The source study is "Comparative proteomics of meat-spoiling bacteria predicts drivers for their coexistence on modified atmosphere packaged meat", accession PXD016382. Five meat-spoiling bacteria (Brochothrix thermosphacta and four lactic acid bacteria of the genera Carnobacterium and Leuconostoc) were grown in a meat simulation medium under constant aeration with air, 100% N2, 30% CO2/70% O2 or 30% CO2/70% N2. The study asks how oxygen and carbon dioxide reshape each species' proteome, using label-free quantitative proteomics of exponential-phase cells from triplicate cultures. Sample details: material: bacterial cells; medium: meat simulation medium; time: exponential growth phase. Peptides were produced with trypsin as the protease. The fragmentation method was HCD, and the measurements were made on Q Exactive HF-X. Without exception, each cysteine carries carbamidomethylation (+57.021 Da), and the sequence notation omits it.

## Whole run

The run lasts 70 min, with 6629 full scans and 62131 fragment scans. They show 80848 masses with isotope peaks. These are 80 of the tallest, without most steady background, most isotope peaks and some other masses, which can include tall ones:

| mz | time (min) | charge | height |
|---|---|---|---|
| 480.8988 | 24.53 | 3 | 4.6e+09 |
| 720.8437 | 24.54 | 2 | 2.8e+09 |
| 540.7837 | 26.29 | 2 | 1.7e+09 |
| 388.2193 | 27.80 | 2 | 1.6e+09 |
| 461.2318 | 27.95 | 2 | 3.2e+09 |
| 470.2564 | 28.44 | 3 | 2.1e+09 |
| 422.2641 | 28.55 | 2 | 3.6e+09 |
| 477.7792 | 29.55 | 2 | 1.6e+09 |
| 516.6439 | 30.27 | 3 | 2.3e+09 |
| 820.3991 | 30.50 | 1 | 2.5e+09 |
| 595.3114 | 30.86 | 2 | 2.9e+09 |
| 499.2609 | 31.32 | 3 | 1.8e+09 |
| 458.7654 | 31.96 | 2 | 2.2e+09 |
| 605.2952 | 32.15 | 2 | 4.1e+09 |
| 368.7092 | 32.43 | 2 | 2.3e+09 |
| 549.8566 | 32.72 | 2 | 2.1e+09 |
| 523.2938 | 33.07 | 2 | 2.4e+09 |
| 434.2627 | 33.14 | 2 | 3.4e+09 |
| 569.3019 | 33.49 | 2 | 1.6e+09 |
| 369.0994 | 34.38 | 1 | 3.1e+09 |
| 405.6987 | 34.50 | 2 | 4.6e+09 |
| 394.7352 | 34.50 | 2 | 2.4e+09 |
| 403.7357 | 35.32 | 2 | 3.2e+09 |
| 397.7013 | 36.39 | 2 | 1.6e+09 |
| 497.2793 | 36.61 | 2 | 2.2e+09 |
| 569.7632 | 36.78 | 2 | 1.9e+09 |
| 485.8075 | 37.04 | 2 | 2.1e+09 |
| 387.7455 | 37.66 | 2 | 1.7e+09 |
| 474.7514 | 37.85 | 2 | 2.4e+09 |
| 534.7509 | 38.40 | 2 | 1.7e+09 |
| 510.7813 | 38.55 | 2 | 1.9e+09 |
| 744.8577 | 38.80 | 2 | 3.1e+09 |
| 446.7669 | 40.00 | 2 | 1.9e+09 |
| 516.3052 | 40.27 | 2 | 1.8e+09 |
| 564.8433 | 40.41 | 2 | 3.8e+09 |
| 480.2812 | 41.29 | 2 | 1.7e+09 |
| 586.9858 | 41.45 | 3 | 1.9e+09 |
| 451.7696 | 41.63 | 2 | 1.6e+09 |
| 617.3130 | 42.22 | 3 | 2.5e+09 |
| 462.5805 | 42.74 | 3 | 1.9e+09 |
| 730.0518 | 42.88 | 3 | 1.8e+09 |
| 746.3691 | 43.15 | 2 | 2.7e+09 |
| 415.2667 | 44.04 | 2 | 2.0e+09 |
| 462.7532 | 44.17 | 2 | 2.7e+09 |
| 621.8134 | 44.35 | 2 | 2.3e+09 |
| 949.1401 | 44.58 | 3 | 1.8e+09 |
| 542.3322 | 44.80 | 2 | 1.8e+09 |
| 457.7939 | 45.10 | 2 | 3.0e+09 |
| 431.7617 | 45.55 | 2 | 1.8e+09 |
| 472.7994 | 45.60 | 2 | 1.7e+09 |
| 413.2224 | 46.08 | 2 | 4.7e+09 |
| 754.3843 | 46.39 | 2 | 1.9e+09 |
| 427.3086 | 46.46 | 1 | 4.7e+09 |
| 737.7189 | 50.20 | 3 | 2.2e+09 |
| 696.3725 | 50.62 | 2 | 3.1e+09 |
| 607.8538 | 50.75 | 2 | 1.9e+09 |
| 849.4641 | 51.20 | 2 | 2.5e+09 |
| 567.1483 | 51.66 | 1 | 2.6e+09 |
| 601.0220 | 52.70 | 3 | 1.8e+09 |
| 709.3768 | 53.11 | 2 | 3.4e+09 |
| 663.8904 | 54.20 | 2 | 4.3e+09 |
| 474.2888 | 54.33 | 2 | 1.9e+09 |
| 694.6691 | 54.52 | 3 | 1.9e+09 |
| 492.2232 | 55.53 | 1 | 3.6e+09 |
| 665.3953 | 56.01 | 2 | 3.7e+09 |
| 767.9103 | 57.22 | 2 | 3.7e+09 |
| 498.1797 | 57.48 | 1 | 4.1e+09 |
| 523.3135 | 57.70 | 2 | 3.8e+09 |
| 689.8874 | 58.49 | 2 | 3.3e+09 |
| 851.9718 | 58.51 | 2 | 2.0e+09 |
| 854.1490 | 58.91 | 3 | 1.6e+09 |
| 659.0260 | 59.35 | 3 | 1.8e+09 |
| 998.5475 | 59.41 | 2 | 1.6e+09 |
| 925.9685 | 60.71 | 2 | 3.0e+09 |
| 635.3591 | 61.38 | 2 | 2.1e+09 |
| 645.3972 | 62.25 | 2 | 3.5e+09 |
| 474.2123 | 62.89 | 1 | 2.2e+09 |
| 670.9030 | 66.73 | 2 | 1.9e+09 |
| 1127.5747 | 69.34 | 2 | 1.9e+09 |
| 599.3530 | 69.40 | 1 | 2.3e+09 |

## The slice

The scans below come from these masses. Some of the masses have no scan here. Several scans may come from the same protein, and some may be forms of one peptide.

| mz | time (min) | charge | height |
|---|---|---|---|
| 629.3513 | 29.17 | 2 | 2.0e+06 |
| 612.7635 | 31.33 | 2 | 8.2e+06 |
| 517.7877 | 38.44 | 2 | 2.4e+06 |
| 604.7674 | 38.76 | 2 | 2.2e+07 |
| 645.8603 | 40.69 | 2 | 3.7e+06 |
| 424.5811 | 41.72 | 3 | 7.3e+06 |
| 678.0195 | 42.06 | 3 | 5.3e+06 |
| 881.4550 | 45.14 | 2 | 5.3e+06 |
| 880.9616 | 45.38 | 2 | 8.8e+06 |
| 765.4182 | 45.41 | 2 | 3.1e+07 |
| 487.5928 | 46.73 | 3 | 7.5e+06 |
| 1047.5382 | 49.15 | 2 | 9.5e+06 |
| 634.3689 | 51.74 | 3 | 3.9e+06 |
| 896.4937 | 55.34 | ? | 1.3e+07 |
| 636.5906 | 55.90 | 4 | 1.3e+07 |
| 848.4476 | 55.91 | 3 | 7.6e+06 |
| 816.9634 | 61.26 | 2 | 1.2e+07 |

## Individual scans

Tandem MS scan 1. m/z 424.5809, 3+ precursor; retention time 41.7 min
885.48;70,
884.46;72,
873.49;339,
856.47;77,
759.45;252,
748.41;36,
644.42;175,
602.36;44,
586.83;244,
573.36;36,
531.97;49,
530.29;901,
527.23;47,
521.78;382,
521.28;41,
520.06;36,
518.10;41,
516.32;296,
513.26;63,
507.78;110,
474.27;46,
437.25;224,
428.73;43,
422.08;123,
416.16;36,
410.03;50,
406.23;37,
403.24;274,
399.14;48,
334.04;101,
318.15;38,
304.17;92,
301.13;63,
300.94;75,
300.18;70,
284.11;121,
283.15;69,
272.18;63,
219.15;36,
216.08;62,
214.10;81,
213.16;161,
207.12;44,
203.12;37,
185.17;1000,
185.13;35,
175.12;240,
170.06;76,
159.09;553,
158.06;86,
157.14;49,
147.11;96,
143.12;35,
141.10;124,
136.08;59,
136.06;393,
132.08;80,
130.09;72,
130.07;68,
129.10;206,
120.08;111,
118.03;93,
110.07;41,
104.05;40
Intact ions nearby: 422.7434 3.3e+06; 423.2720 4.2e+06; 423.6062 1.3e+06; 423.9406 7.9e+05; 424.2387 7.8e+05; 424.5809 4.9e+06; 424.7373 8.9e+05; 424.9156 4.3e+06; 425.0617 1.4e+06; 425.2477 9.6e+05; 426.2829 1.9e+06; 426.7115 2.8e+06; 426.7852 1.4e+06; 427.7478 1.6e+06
Ion assignments:
159.09: Imm-W
175.12: y1+
185.17: a2+
213.16: b2+
272.18: internal IW-CO
300.18: internal IW
301.13: internal WN
304.17: y2+
403.24: y3+
416.16: internal WND
428.73: y7-NH3++
437.25: y7++
516.32: y4+
521.28: y8-H2O++
521.78: y8-NH3++
530.29: y8++
586.83: y9++
644.42: y5+
759.45: y6+
856.47: y7-NH3+
873.49: y7+
Putative IDs:
1) VIWNDKIVER: 99%

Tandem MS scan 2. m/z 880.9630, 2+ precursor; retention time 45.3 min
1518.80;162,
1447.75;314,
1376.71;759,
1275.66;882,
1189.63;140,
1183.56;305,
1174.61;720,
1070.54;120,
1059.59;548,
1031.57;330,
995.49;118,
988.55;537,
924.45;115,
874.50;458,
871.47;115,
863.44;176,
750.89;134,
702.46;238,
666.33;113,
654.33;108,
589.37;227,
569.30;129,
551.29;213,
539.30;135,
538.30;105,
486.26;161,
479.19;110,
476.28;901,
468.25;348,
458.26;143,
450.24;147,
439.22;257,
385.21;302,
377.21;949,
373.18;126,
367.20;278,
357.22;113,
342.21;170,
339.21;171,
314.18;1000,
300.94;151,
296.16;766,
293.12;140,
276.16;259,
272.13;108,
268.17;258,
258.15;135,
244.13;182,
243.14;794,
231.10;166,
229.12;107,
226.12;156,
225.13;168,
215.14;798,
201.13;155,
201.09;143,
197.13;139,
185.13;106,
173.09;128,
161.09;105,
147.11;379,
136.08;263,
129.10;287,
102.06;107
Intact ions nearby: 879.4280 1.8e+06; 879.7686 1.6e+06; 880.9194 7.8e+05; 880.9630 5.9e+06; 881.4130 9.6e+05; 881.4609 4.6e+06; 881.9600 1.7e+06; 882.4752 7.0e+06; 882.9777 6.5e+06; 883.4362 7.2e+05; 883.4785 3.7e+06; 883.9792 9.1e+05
Ion assignments:
102.06: a1+
129.10: y1-H2O+
147.11: y1+
173.09: internal AT
185.13: internal LA
201.13: internal VT
215.14: a2+
225.13: b2-H2O+
226.12: internal AAT-H2O
229.12: internal DL
231.10: internal TE
243.14: b2+
244.13: internal AAT
258.15: y2-H2O+
276.16: y2+
296.16: b3-H2O+
314.18: b3+
342.21: internal DLI
357.22: a4+
367.20: b4-H2O+
377.21: y3+
385.21: b4+
458.26: y4-H2O+
468.25: b5-H2O+
476.28: y4+
486.26: b5+
569.30: b6-H2O+
589.37: y5+
702.46: y6+
750.89: y15-H2O++
874.50: y8+
988.55: y9+
1059.59: y10+
1174.61: y11+
1275.66: y12+
1376.71: y13+
1447.75: y14+
Putative IDs:
1) ELAATTDANGDLIVTEK: 99%

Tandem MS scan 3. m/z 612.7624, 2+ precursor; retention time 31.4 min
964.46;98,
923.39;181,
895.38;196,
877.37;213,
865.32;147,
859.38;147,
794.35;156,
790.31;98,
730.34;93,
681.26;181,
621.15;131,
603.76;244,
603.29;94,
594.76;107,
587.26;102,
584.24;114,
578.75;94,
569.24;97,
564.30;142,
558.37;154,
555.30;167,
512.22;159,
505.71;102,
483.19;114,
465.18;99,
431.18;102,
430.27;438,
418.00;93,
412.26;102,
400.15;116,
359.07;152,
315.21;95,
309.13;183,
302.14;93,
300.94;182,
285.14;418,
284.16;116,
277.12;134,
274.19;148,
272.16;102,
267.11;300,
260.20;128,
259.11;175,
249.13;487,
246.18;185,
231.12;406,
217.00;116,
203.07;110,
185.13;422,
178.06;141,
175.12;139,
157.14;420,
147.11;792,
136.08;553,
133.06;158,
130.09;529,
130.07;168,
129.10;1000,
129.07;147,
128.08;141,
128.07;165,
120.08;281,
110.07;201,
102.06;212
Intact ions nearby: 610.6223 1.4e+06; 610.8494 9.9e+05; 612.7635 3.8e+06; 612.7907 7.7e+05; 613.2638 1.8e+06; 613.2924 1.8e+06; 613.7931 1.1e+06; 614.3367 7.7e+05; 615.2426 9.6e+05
Ion assignments:
102.06: Imm-E
175.12: y1+
203.07: b2+
302.14: b3+
431.18: b4+
569.24: y9++
603.76: prec-H2O++
681.26: y5+
794.35: y6+
923.39: y7+
Putative IDs:
1) SDVEIDM(ox)EDR: 90%

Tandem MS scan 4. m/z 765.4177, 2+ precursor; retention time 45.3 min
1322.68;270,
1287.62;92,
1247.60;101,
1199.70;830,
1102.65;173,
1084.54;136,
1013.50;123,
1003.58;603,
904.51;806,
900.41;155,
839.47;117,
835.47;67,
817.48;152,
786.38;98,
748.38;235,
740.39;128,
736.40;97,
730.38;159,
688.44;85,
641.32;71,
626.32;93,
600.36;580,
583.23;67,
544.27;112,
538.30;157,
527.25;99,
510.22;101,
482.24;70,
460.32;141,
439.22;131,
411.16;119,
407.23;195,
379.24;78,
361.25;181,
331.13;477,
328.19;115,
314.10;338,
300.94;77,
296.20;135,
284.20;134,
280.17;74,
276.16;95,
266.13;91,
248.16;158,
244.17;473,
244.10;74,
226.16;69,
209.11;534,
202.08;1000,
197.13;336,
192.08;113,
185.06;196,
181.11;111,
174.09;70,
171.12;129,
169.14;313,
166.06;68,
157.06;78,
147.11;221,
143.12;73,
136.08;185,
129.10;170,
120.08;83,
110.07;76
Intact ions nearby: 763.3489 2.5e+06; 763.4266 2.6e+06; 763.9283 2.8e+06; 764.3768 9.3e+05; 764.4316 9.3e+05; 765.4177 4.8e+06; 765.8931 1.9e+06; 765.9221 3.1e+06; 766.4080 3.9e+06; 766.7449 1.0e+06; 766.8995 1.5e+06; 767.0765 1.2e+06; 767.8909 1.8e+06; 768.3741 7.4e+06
Ion assignments:
129.10: y1-H2O+
147.11: y1+
169.14: internal PV-CO
174.09: a2+
185.06: b2-NH3+
197.13: internal PV
202.08: b2+
244.10: internal NE
248.16: y2+
296.20: internal PVV
314.10: b3-NH3+
328.19: internal EVV
331.13: b3+
361.25: y3+
411.16: b4-NH3+
460.32: y4+
510.22: b5-NH3+
527.25: b5+
600.36: y11++
626.32: b6+
641.32: internal PVVSEE
688.44: y6+
817.48: y7+
904.51: y8+
1003.58: y9+
1102.65: y10+
1199.70: y11+
Putative IDs:
1) SNEPVVSEEVVLTK: 99%

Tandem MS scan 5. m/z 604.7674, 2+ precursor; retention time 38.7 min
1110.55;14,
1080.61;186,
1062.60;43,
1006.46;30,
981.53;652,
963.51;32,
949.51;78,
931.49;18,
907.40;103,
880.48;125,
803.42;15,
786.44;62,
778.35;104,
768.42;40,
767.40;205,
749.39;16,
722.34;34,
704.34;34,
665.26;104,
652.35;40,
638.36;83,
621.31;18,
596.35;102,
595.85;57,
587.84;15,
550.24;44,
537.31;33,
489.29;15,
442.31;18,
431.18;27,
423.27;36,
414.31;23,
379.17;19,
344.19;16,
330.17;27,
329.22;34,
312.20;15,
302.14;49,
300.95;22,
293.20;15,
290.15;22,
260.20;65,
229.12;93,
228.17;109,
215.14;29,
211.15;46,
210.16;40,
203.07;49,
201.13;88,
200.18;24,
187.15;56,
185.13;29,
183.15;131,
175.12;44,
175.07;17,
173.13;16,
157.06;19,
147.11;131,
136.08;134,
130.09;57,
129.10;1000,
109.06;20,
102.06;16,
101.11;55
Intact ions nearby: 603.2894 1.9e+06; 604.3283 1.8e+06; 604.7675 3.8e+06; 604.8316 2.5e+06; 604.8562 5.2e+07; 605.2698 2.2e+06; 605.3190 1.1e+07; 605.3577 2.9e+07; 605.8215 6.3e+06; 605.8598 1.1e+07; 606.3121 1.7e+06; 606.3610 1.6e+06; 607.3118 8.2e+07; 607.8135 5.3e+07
Against scan 3, this peptide measures about 15.99 Da lighter. The peaks in common include that scan's b2+, b3+, b4+ and y1+. Moved by the same mass: that scan's y5+ to 665.26, y6+ to 778.35, y7+ to 907.40.
Ion assignments:
102.06: Imm-E
175.07: a2+
175.12: y1+
203.07: b2+
290.15: y2+
302.14: b3+
431.18: b4+
550.24: y4+
665.26: y5+
778.35: y6+
907.40: y7+
1006.46: y8+
Putative IDs:
1) SDVEIDMEDR: 90%
Apparently also in the isolation window: KVTIETNYLK (2+), giving y1+ 147.11, b2+ 228.17, y2+ 260.20, b3+ 329.22, y3+ 423.27, b4+ 442.31, y4+ 537.31, y5+ 638.36, b7+ 786.44, y7+ 880.48, b8+ 949.51, y8+ 981.53, b9+ 1062.60, y9+ 1080.61

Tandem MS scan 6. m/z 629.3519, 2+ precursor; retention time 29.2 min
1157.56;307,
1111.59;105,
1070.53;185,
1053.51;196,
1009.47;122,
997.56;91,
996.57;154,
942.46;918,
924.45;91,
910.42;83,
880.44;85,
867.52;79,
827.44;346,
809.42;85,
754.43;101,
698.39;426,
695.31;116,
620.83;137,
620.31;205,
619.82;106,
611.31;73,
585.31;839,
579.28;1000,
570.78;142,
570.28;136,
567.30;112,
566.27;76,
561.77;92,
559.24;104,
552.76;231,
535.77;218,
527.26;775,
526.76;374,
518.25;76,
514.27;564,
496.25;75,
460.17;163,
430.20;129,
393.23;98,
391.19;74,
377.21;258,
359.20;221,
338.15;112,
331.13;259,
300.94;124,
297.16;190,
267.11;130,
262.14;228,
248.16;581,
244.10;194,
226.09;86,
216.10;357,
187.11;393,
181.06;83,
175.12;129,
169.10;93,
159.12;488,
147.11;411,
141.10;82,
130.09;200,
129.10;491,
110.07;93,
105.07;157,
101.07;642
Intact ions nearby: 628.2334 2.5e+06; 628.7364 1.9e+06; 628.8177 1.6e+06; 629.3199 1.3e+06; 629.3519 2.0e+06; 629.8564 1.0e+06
Ion assignments:
101.07: Imm-Q
129.10: y1-H2O+
130.09: y1-NH3+
147.11: y1+
262.14: y2+
391.19: y3+
620.83: prec-NH3++
754.43: b6+
867.52: b7+
1111.59: b9+
Putative IDs:
1) RVIQEQIEDK: 90%

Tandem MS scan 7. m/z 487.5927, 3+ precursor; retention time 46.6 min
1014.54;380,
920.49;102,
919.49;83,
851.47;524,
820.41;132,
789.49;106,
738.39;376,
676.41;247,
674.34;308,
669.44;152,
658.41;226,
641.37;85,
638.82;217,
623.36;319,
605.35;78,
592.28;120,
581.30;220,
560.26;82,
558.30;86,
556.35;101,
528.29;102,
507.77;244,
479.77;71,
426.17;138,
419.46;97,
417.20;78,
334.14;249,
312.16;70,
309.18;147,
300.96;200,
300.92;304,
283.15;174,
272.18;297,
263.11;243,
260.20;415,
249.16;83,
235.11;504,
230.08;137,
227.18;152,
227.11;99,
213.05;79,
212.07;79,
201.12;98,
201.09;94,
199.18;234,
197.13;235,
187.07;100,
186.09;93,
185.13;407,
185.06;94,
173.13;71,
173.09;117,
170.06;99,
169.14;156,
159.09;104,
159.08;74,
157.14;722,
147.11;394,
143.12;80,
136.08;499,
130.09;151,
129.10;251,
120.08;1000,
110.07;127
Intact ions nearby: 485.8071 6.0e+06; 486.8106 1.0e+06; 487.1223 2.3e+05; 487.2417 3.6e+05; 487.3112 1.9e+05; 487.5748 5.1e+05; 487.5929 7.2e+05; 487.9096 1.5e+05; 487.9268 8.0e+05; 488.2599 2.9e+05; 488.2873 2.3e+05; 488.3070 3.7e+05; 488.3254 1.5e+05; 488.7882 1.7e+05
Ion assignments:
110.07: Imm-H
120.08: Imm-F
129.10: y1-H2O+
130.09: y1-NH3+
136.08: Imm-Y
147.11: y1+
157.14: a2+
159.08: internal AD-CO
185.13: b2+
187.07: internal AD
227.11: internal PE
235.11: internal DF-CO
260.20: y2+
263.11: internal DF
334.14: internal ADF
426.17: internal DFY
507.77: y8++
581.30: y9++
592.28: b5-H2O+
605.35: y5-H2O+
623.36: y5+
638.82: y10++
674.34: y11++
738.39: y6+
820.41: b7-H2O+
851.47: y7+
1014.54: y8+
Putative IDs:
1) IADFYLDHPEIK: 99%

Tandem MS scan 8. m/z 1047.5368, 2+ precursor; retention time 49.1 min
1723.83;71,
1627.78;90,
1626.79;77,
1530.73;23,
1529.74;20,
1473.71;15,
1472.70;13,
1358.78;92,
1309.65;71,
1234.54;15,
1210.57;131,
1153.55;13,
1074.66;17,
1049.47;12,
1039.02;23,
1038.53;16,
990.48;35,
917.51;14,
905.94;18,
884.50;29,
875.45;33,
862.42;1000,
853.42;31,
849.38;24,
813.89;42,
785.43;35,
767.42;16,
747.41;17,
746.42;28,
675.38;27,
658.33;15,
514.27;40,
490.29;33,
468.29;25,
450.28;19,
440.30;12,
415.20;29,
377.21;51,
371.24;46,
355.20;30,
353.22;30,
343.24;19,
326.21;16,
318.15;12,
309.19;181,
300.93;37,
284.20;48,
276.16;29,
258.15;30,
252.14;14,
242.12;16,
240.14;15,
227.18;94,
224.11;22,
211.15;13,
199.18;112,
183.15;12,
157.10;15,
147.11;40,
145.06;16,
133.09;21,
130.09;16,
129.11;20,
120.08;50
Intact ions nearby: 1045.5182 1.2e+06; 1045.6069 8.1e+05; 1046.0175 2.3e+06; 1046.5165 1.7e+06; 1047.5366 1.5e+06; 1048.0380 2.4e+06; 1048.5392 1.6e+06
Ion assignments:
129.11: y1-H2O+
130.09: y1-NH3+
145.06: internal GS
147.11: y1+
199.18: a2+
224.11: internal GSP-H2O
227.18: b2+
242.12: internal GSP
252.14: internal PPG
258.15: y2-H2O+
276.16: y2+
284.20: b3+
318.15: internal PGY
343.24: a4+
353.22: b4-H2O+
355.20: internal IGSP
371.24: b4+
377.21: y3+
415.20: internal PPGY
440.30: a5+
450.28: b5-H2O+
468.29: b5+
490.29: y4+
514.27: internal PPGYV
675.38: y6+
746.42: y7+
767.42: b8-H2O+
785.43: b8+
813.89: y15++
853.42: y16-H2O++
862.42: y16++
875.45: y8+
884.50: b9+
905.94: y17++
990.48: y9+
1038.53: prec-H2O++
1039.02: prec-NH3++
1153.55: y10+
1210.57: y11+
1309.65: y12+
1472.70: y13+
1473.71: y13+ 13C
1529.74: y14+
1530.73: y14+ 13C
1626.79: y15+
1627.78: y15+ 13C
1723.83: y16+
Putative IDs:
1) LIGSPPGYVGYDEAGQLTEK: 99%

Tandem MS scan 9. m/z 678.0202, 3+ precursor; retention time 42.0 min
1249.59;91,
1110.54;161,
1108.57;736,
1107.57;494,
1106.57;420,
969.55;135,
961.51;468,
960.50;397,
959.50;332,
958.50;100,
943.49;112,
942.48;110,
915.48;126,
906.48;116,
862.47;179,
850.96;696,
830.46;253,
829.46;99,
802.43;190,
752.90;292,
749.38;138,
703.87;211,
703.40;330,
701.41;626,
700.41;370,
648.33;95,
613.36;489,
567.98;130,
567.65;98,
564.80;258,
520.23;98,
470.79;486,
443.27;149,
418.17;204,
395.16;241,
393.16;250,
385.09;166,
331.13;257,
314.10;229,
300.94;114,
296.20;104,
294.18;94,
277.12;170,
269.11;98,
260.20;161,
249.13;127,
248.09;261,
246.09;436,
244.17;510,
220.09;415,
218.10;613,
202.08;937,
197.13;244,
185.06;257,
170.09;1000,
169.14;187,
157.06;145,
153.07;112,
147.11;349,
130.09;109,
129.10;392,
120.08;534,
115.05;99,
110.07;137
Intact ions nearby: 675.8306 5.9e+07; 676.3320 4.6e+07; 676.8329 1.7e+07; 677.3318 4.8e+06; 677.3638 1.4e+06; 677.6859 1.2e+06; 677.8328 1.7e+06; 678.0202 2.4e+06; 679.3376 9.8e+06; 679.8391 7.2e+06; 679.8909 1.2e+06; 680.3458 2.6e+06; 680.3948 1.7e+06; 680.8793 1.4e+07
Ion assignments:
185.06: b2-NH3+
202.08: b2+
296.20: internal PVV
314.10: b3-NH3+
331.13: b3+
520.23: y4+
648.33: y5+
749.38: y6+
752.90: y13++
802.43: y14++
850.96: y15++
862.47: y7+
906.48: y16-H2O++
915.48: y16++
Putative IDs:
1) SNEPVVSEEVVLTKKEDE selected as M+1: 99%

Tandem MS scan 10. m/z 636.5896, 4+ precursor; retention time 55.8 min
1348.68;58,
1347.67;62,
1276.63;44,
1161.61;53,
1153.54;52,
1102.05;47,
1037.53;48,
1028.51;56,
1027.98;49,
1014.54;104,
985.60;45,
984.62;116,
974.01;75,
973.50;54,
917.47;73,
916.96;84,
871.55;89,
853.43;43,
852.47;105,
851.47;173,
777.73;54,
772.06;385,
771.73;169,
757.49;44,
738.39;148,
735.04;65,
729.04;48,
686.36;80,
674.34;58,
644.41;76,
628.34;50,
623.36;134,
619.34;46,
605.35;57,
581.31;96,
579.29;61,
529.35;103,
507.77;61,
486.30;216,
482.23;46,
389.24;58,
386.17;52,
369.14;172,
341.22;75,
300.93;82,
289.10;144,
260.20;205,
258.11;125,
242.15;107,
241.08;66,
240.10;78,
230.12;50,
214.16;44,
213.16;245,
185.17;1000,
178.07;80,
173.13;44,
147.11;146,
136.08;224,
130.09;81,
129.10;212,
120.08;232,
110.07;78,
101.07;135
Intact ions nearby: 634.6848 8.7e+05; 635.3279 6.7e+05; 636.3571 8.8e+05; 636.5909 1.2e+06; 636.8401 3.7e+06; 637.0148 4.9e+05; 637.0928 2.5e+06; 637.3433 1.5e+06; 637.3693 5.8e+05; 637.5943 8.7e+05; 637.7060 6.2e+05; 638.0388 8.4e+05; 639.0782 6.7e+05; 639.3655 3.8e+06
Against scan 7, the neutral mass is about 1082.57 Da heavier. The peaks in common include scan 7's y2+, y5+, y6+, y7+, y8+, y8++, y9++ and y11++.
Ion assignments:
101.07: Imm-Q
110.07: Imm-H
120.08: Imm-F
129.10: y1-H2O+
130.09: y1-NH3+
136.08: Imm-Y
147.11: y1+
185.17: a2+
213.16: b2+
230.12: internal QE-CO
240.10: internal QE-H2O
242.15: internal IQ
258.11: internal QE
260.20: y2+
341.22: b3+
386.17: internal QEQ
389.24: y3+
486.30: y4+
507.77: y8++
581.31: y9++
605.35: y5-H2O+
623.36: y5+
674.34: y11++
735.04: y18+++
738.39: y6+
777.73: y19+++
851.47: y7+
916.96: y15++
973.50: y16++
1014.54: y8+
1037.53: y17++
1102.05: y18++
1161.61: y9+
1276.63: y10+
1347.67: y11+
Putative IDs:
1) VIQEQIEDKIADFYLDHPEIK: 99%

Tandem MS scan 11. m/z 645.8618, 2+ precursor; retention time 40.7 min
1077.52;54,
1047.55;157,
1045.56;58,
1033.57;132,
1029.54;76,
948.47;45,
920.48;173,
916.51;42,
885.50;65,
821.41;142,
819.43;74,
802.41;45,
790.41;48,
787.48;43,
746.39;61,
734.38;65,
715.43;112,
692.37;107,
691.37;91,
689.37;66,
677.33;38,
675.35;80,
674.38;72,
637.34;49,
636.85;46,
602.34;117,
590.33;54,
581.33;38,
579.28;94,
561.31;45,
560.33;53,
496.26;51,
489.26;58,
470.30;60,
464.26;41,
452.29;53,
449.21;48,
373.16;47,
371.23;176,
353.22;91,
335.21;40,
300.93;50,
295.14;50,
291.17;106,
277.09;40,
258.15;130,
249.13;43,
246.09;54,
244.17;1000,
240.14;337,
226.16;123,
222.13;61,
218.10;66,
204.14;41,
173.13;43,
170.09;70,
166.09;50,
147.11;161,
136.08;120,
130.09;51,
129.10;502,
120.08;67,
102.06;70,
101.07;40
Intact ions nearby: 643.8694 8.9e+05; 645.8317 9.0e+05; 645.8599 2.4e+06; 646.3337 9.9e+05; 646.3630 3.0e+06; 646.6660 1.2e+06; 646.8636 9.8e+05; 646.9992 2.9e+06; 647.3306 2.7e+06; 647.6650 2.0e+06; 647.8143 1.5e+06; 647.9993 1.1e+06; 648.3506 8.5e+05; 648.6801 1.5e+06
Ion assignments:
102.06: a1+
129.10: y1-H2O+
130.09: y1-NH3+
136.08: Imm-Y
147.11: y1+
226.16: y2-H2O+
240.14: b2-H2O+
244.17: y2+
258.15: b2+
291.17: b5-H2O++
353.22: b3-H2O+
371.23: b3+
449.21: internal LGYD
452.29: b4-H2O+
470.30: b4+
579.28: y5+
581.33: y10++
636.85: prec-H2O++
637.34: prec-NH3++
692.37: y6+
821.41: y7+
920.48: y8+
1029.54: b9-H2O+
1033.57: y9+
1047.55: b9+
Putative IDs:
1) EKLVELGYDPK: 99%

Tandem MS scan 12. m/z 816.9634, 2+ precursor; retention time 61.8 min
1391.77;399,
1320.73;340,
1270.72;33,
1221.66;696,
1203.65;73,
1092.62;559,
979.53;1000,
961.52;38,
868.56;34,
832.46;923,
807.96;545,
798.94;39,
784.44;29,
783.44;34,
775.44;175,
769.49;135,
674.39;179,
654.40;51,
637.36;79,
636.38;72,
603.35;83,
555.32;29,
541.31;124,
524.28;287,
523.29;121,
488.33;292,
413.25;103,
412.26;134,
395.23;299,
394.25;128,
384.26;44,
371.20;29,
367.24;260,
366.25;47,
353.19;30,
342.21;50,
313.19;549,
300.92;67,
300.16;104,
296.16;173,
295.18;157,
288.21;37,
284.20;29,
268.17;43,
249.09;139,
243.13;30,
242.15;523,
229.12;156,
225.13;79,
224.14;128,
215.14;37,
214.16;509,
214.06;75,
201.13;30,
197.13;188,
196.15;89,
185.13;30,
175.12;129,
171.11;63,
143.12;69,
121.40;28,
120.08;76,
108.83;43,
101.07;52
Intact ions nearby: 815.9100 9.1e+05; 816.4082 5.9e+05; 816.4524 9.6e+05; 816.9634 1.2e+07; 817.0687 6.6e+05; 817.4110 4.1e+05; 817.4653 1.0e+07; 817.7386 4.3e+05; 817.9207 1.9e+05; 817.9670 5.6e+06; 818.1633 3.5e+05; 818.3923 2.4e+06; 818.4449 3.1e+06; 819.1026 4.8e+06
Ion assignments:
101.07: a1+
120.08: Imm-F
143.12: internal AV-CO
171.11: internal AV
175.12: y1+
185.13: internal LA
201.13: internal SI
214.16: a2+
215.14: internal EL-CO
224.14: b2-H2O+
225.13: b2-NH3+
229.12: internal VE
242.15: b2+
243.13: internal EL
284.20: internal LAV
288.21: y2+
295.18: b3-H2O+
296.16: b3-NH3+
300.16: internal AVE
313.19: b3+
342.21: internal VEL
384.26: y3-NH3+
394.25: b4-H2O+
395.23: b4-NH3+
412.26: b4+
413.25: internal LAVE
488.33: y4+
523.29: b5-H2O+
524.28: b5-NH3+
541.31: b5+
603.35: y5+
636.38: b6-H2O+
637.36: b6-NH3+
674.39: y6+
775.44: y7+
783.44: b7-H2O+
784.44: b7-NH3+
807.96: prec-H2O++
832.46: y8+
961.52: y9-H2O+
979.53: y9+
1092.62: y10+
1203.65: y11-H2O+
1221.66: y11+
1320.73: y12+
1391.77: y13+
Putative IDs:
1) QLAVELFGTADSIIR: 99%

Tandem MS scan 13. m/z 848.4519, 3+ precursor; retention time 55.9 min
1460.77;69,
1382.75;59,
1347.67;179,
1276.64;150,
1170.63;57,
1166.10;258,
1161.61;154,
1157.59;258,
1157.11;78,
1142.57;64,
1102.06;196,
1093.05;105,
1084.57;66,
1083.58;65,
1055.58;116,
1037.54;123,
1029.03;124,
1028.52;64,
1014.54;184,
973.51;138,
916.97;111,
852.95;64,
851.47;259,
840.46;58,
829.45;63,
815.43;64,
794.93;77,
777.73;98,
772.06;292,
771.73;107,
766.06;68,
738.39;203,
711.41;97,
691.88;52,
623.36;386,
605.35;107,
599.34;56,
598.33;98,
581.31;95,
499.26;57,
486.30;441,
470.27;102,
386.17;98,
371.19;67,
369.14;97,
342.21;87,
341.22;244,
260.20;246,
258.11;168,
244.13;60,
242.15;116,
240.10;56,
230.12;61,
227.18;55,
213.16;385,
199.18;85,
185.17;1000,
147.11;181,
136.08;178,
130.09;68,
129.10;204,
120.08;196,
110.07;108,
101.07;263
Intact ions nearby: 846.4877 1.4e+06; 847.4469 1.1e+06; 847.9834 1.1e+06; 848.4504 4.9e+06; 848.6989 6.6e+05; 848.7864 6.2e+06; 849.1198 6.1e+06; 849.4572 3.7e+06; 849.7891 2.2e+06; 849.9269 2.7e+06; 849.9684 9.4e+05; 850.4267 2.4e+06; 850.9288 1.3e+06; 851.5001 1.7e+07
Same neutral mass as scan 10, in a different charge state and at about the same time. Shared peaks include that scan's y9++, y10+, y11+, y15++, y16++, y17++, y18++ and y19+++.
Ion assignments:
101.07: Imm-Q
110.07: Imm-H
120.08: Imm-F
129.10: y1-H2O+
130.09: y1-NH3+
136.08: Imm-Y
147.11: y1+
185.17: a2+
213.16: b2+
230.12: internal QE-CO
240.10: internal QE-H2O
242.15: internal IQ
244.13: internal DK
258.11: internal QE
260.20: y2+
341.22: b3+
371.19: internal IQE
386.17: internal QEQ
470.27: b4+
486.30: y4+
499.26: y8-NH3++
581.31: y9++
598.33: b5+
605.35: y5-H2O+
623.36: y5+
691.88: b12++
711.41: b6+
738.39: y6+
777.73: y19+++
794.93: y13++
815.43: y20+++
840.46: b7+
851.47: y7+
916.97: y15++
973.51: y16++
1014.54: y8+
1029.03: y17-NH3++
1037.54: y17++
1055.58: a9+
1083.58: b9+
1093.05: y18-H2O++
1102.06: y18++
1142.57: b19++
1157.59: y19-NH3++
1161.61: y9+
1166.10: y19++
1276.64: y10+
1347.67: y11+
1382.75: b12+
1460.77: y12+
Putative IDs:
1) VIQEQIEDKIADFYLDHPEIK: 99%

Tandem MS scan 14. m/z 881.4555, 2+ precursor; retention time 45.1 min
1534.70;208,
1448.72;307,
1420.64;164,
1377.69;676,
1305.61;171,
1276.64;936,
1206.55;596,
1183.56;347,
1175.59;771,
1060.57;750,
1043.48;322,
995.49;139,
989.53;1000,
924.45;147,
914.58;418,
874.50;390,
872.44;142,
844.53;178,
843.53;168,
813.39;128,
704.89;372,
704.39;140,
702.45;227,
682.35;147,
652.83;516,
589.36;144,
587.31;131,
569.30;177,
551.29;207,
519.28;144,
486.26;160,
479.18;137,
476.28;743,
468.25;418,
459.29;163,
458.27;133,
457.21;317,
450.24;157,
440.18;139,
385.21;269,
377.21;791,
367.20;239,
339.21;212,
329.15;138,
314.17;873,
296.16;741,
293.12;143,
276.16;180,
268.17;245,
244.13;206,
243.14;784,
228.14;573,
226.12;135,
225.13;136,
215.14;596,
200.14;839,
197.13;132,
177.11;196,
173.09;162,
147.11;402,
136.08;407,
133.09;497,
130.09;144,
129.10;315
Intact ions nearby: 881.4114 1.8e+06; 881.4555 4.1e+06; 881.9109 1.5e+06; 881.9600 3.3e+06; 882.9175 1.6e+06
Against scan 2, the neutral mass is about 0.99 Da heavier. Recurring here: that scan's b5+, y1+, y2+, y3+, y4+, y5+, y6+ and y8+. Shifted by that mass: scan 2's y9+ to 989.53, y10+ to 1060.57, y11+ to 1175.59, y12+ to 1276.64, y13+ to 1377.69.
Ion assignments:
129.10: y1-H2O+
130.09: y1-NH3+
147.11: y1+
173.09: internal AT
215.14: a2+
225.13: b2-H2O+
226.12: internal AAT-H2O
243.14: b2+
244.13: internal AAT
276.16: y2+
296.16: b3-H2O+
314.17: b3+
367.20: b4-H2O+
377.21: y3+
385.21: b4+
458.27: y4-H2O+
468.25: b5-H2O+
476.28: y4+
486.26: b5+
569.30: b6-H2O+
587.31: b6+
589.36: y5+
702.45: y6+
872.44: prec-H2O++
874.50: y8+
989.53: y9+
1060.57: y10+
1175.59: y11+
1276.64: y12+
1377.69: y13+
1448.72: y14+
Putative IDs:
1) ELAATTDAN(deam)GDLIVTEK: 99%

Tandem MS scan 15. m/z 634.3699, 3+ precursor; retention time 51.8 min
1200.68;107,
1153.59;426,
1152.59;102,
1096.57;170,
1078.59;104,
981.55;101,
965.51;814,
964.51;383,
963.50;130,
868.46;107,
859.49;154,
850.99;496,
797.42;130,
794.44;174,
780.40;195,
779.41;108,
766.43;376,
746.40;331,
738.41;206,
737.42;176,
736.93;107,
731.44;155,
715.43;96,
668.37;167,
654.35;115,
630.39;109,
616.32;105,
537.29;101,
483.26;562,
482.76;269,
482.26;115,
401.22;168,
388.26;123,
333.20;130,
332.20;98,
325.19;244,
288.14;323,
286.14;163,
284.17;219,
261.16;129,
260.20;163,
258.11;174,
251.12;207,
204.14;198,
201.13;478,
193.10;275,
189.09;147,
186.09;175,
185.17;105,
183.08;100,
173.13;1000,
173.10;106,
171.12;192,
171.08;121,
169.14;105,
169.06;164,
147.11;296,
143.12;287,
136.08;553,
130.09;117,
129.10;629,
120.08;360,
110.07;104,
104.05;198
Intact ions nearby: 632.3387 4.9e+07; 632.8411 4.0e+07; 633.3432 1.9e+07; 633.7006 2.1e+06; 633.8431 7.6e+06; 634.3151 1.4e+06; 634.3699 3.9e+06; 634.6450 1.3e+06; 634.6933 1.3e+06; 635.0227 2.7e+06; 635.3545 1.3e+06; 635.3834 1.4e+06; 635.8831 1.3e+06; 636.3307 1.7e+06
Ion assignments:
120.08: Imm-F
129.10: y1-H2O+
130.09: y1-NH3+
147.11: y1+
260.20: y2+
388.26: y3+
630.39: y5+
668.37: y11++
731.44: y6+
766.43: y13++
1078.59: y9+
Putative IDs:
1) KAGIPVKEEAFTLEQLK: 90%

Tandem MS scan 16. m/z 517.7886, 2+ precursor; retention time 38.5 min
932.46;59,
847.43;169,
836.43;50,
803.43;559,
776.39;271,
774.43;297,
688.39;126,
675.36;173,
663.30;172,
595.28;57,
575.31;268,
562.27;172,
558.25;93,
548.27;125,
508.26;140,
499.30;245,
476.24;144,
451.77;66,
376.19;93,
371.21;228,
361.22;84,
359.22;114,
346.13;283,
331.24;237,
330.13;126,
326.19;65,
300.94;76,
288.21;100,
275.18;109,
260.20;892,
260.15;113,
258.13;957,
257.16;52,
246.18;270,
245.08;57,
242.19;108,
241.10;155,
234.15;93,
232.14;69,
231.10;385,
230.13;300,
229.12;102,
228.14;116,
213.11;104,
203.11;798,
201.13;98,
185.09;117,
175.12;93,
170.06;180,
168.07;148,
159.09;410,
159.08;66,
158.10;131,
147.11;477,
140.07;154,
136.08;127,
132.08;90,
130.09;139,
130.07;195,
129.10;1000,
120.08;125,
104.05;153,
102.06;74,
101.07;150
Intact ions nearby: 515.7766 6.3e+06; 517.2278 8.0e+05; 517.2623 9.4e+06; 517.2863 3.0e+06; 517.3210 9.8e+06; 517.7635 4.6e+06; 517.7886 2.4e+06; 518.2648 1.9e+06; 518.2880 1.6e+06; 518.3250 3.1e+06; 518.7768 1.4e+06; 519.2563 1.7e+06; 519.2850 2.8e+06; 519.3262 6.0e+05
Ion assignments:
104.05: Imm-M
129.10: y1-H2O+
130.09: y1-NH3+
147.11: y1+
159.09: Imm-W
359.22: b3+
376.19: y3+
451.77: y7++
562.27: y4+
675.36: y5+
774.43: y6+
Putative IDs:
1) MKVIWNDK selected as M+1: 95%

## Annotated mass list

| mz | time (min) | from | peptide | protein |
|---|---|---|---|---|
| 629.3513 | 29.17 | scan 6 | RVIQEQIEDK | ATP-dependent Clp protease ATP-binding subunit (A0AAW9K242) |
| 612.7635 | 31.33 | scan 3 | SDVEIDM(ox)EDR | dat |
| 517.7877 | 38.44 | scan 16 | MKVIWNDK selected as M+1 | dat |
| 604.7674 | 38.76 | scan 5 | SDVEIDMEDR | dat |
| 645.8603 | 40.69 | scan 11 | EKLVELGYDPK | ATP-dependent Clp protease ATP-binding subunit (A0AAW9K242) |
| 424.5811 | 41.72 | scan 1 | VIWNDKIVER | dat |
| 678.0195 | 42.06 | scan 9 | SNEPVVSEEVVLTKKEDE selected as M+1 | ATP-dependent Clp protease ATP-binding subunit (A0AAW9K242) |
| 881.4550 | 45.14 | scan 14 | ELAATTDAN(deam)GDLIVTEK | ATP-dependent Clp protease ATP-binding subunit (A0AAW9K242) |
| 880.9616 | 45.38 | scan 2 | ELAATTDANGDLIVTEK | ATP-dependent Clp protease ATP-binding subunit (A0AAW9K242) |
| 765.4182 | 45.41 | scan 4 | SNEPVVSEEVVLTK | ATP-dependent Clp protease ATP-binding subunit (A0AAW9K242) |
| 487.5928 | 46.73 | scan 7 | IADFYLDHPEIK | ATP-dependent Clp protease ATP-binding subunit (A0AAW9K242) |
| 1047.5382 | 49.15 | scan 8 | LIGSPPGYVGYDEAGQLTEK | ATP-dependent Clp protease ATP-binding subunit (A0AAW9K242) |
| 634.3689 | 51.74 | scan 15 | KAGIPVKEEAFTLEQLK | a variant or close relative of dat |
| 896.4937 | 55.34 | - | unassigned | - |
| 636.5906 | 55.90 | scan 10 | VIQEQIEDKIADFYLDHPEIK | ATP-dependent Clp protease ATP-binding subunit (A0AAW9K242) |
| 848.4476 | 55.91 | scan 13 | VIQEQIEDKIADFYLDHPEIK | ATP-dependent Clp protease ATP-binding subunit (A0AAW9K242) |
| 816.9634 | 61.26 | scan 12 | QLAVELFGTADSIIR | ATP-dependent Clp protease ATP-binding subunit (A0AAW9K242) |

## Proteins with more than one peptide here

- Scans 1, 3, 5, 15 and 16: 4 peptides of D-alanine aminotransferase (dat, A0AAW9K5R7) or of its close relatives.
- Scans 2, 4, 6, 7, 8, 9, 10, 11, 12, 13 and 14: 9 peptides of ATP-dependent Clp protease ATP-binding subunit (RAK27_07460, A0AAW9K242). These scans cover residues 489-503, 518-537, 674-684 and 692-748 of its 748 residues.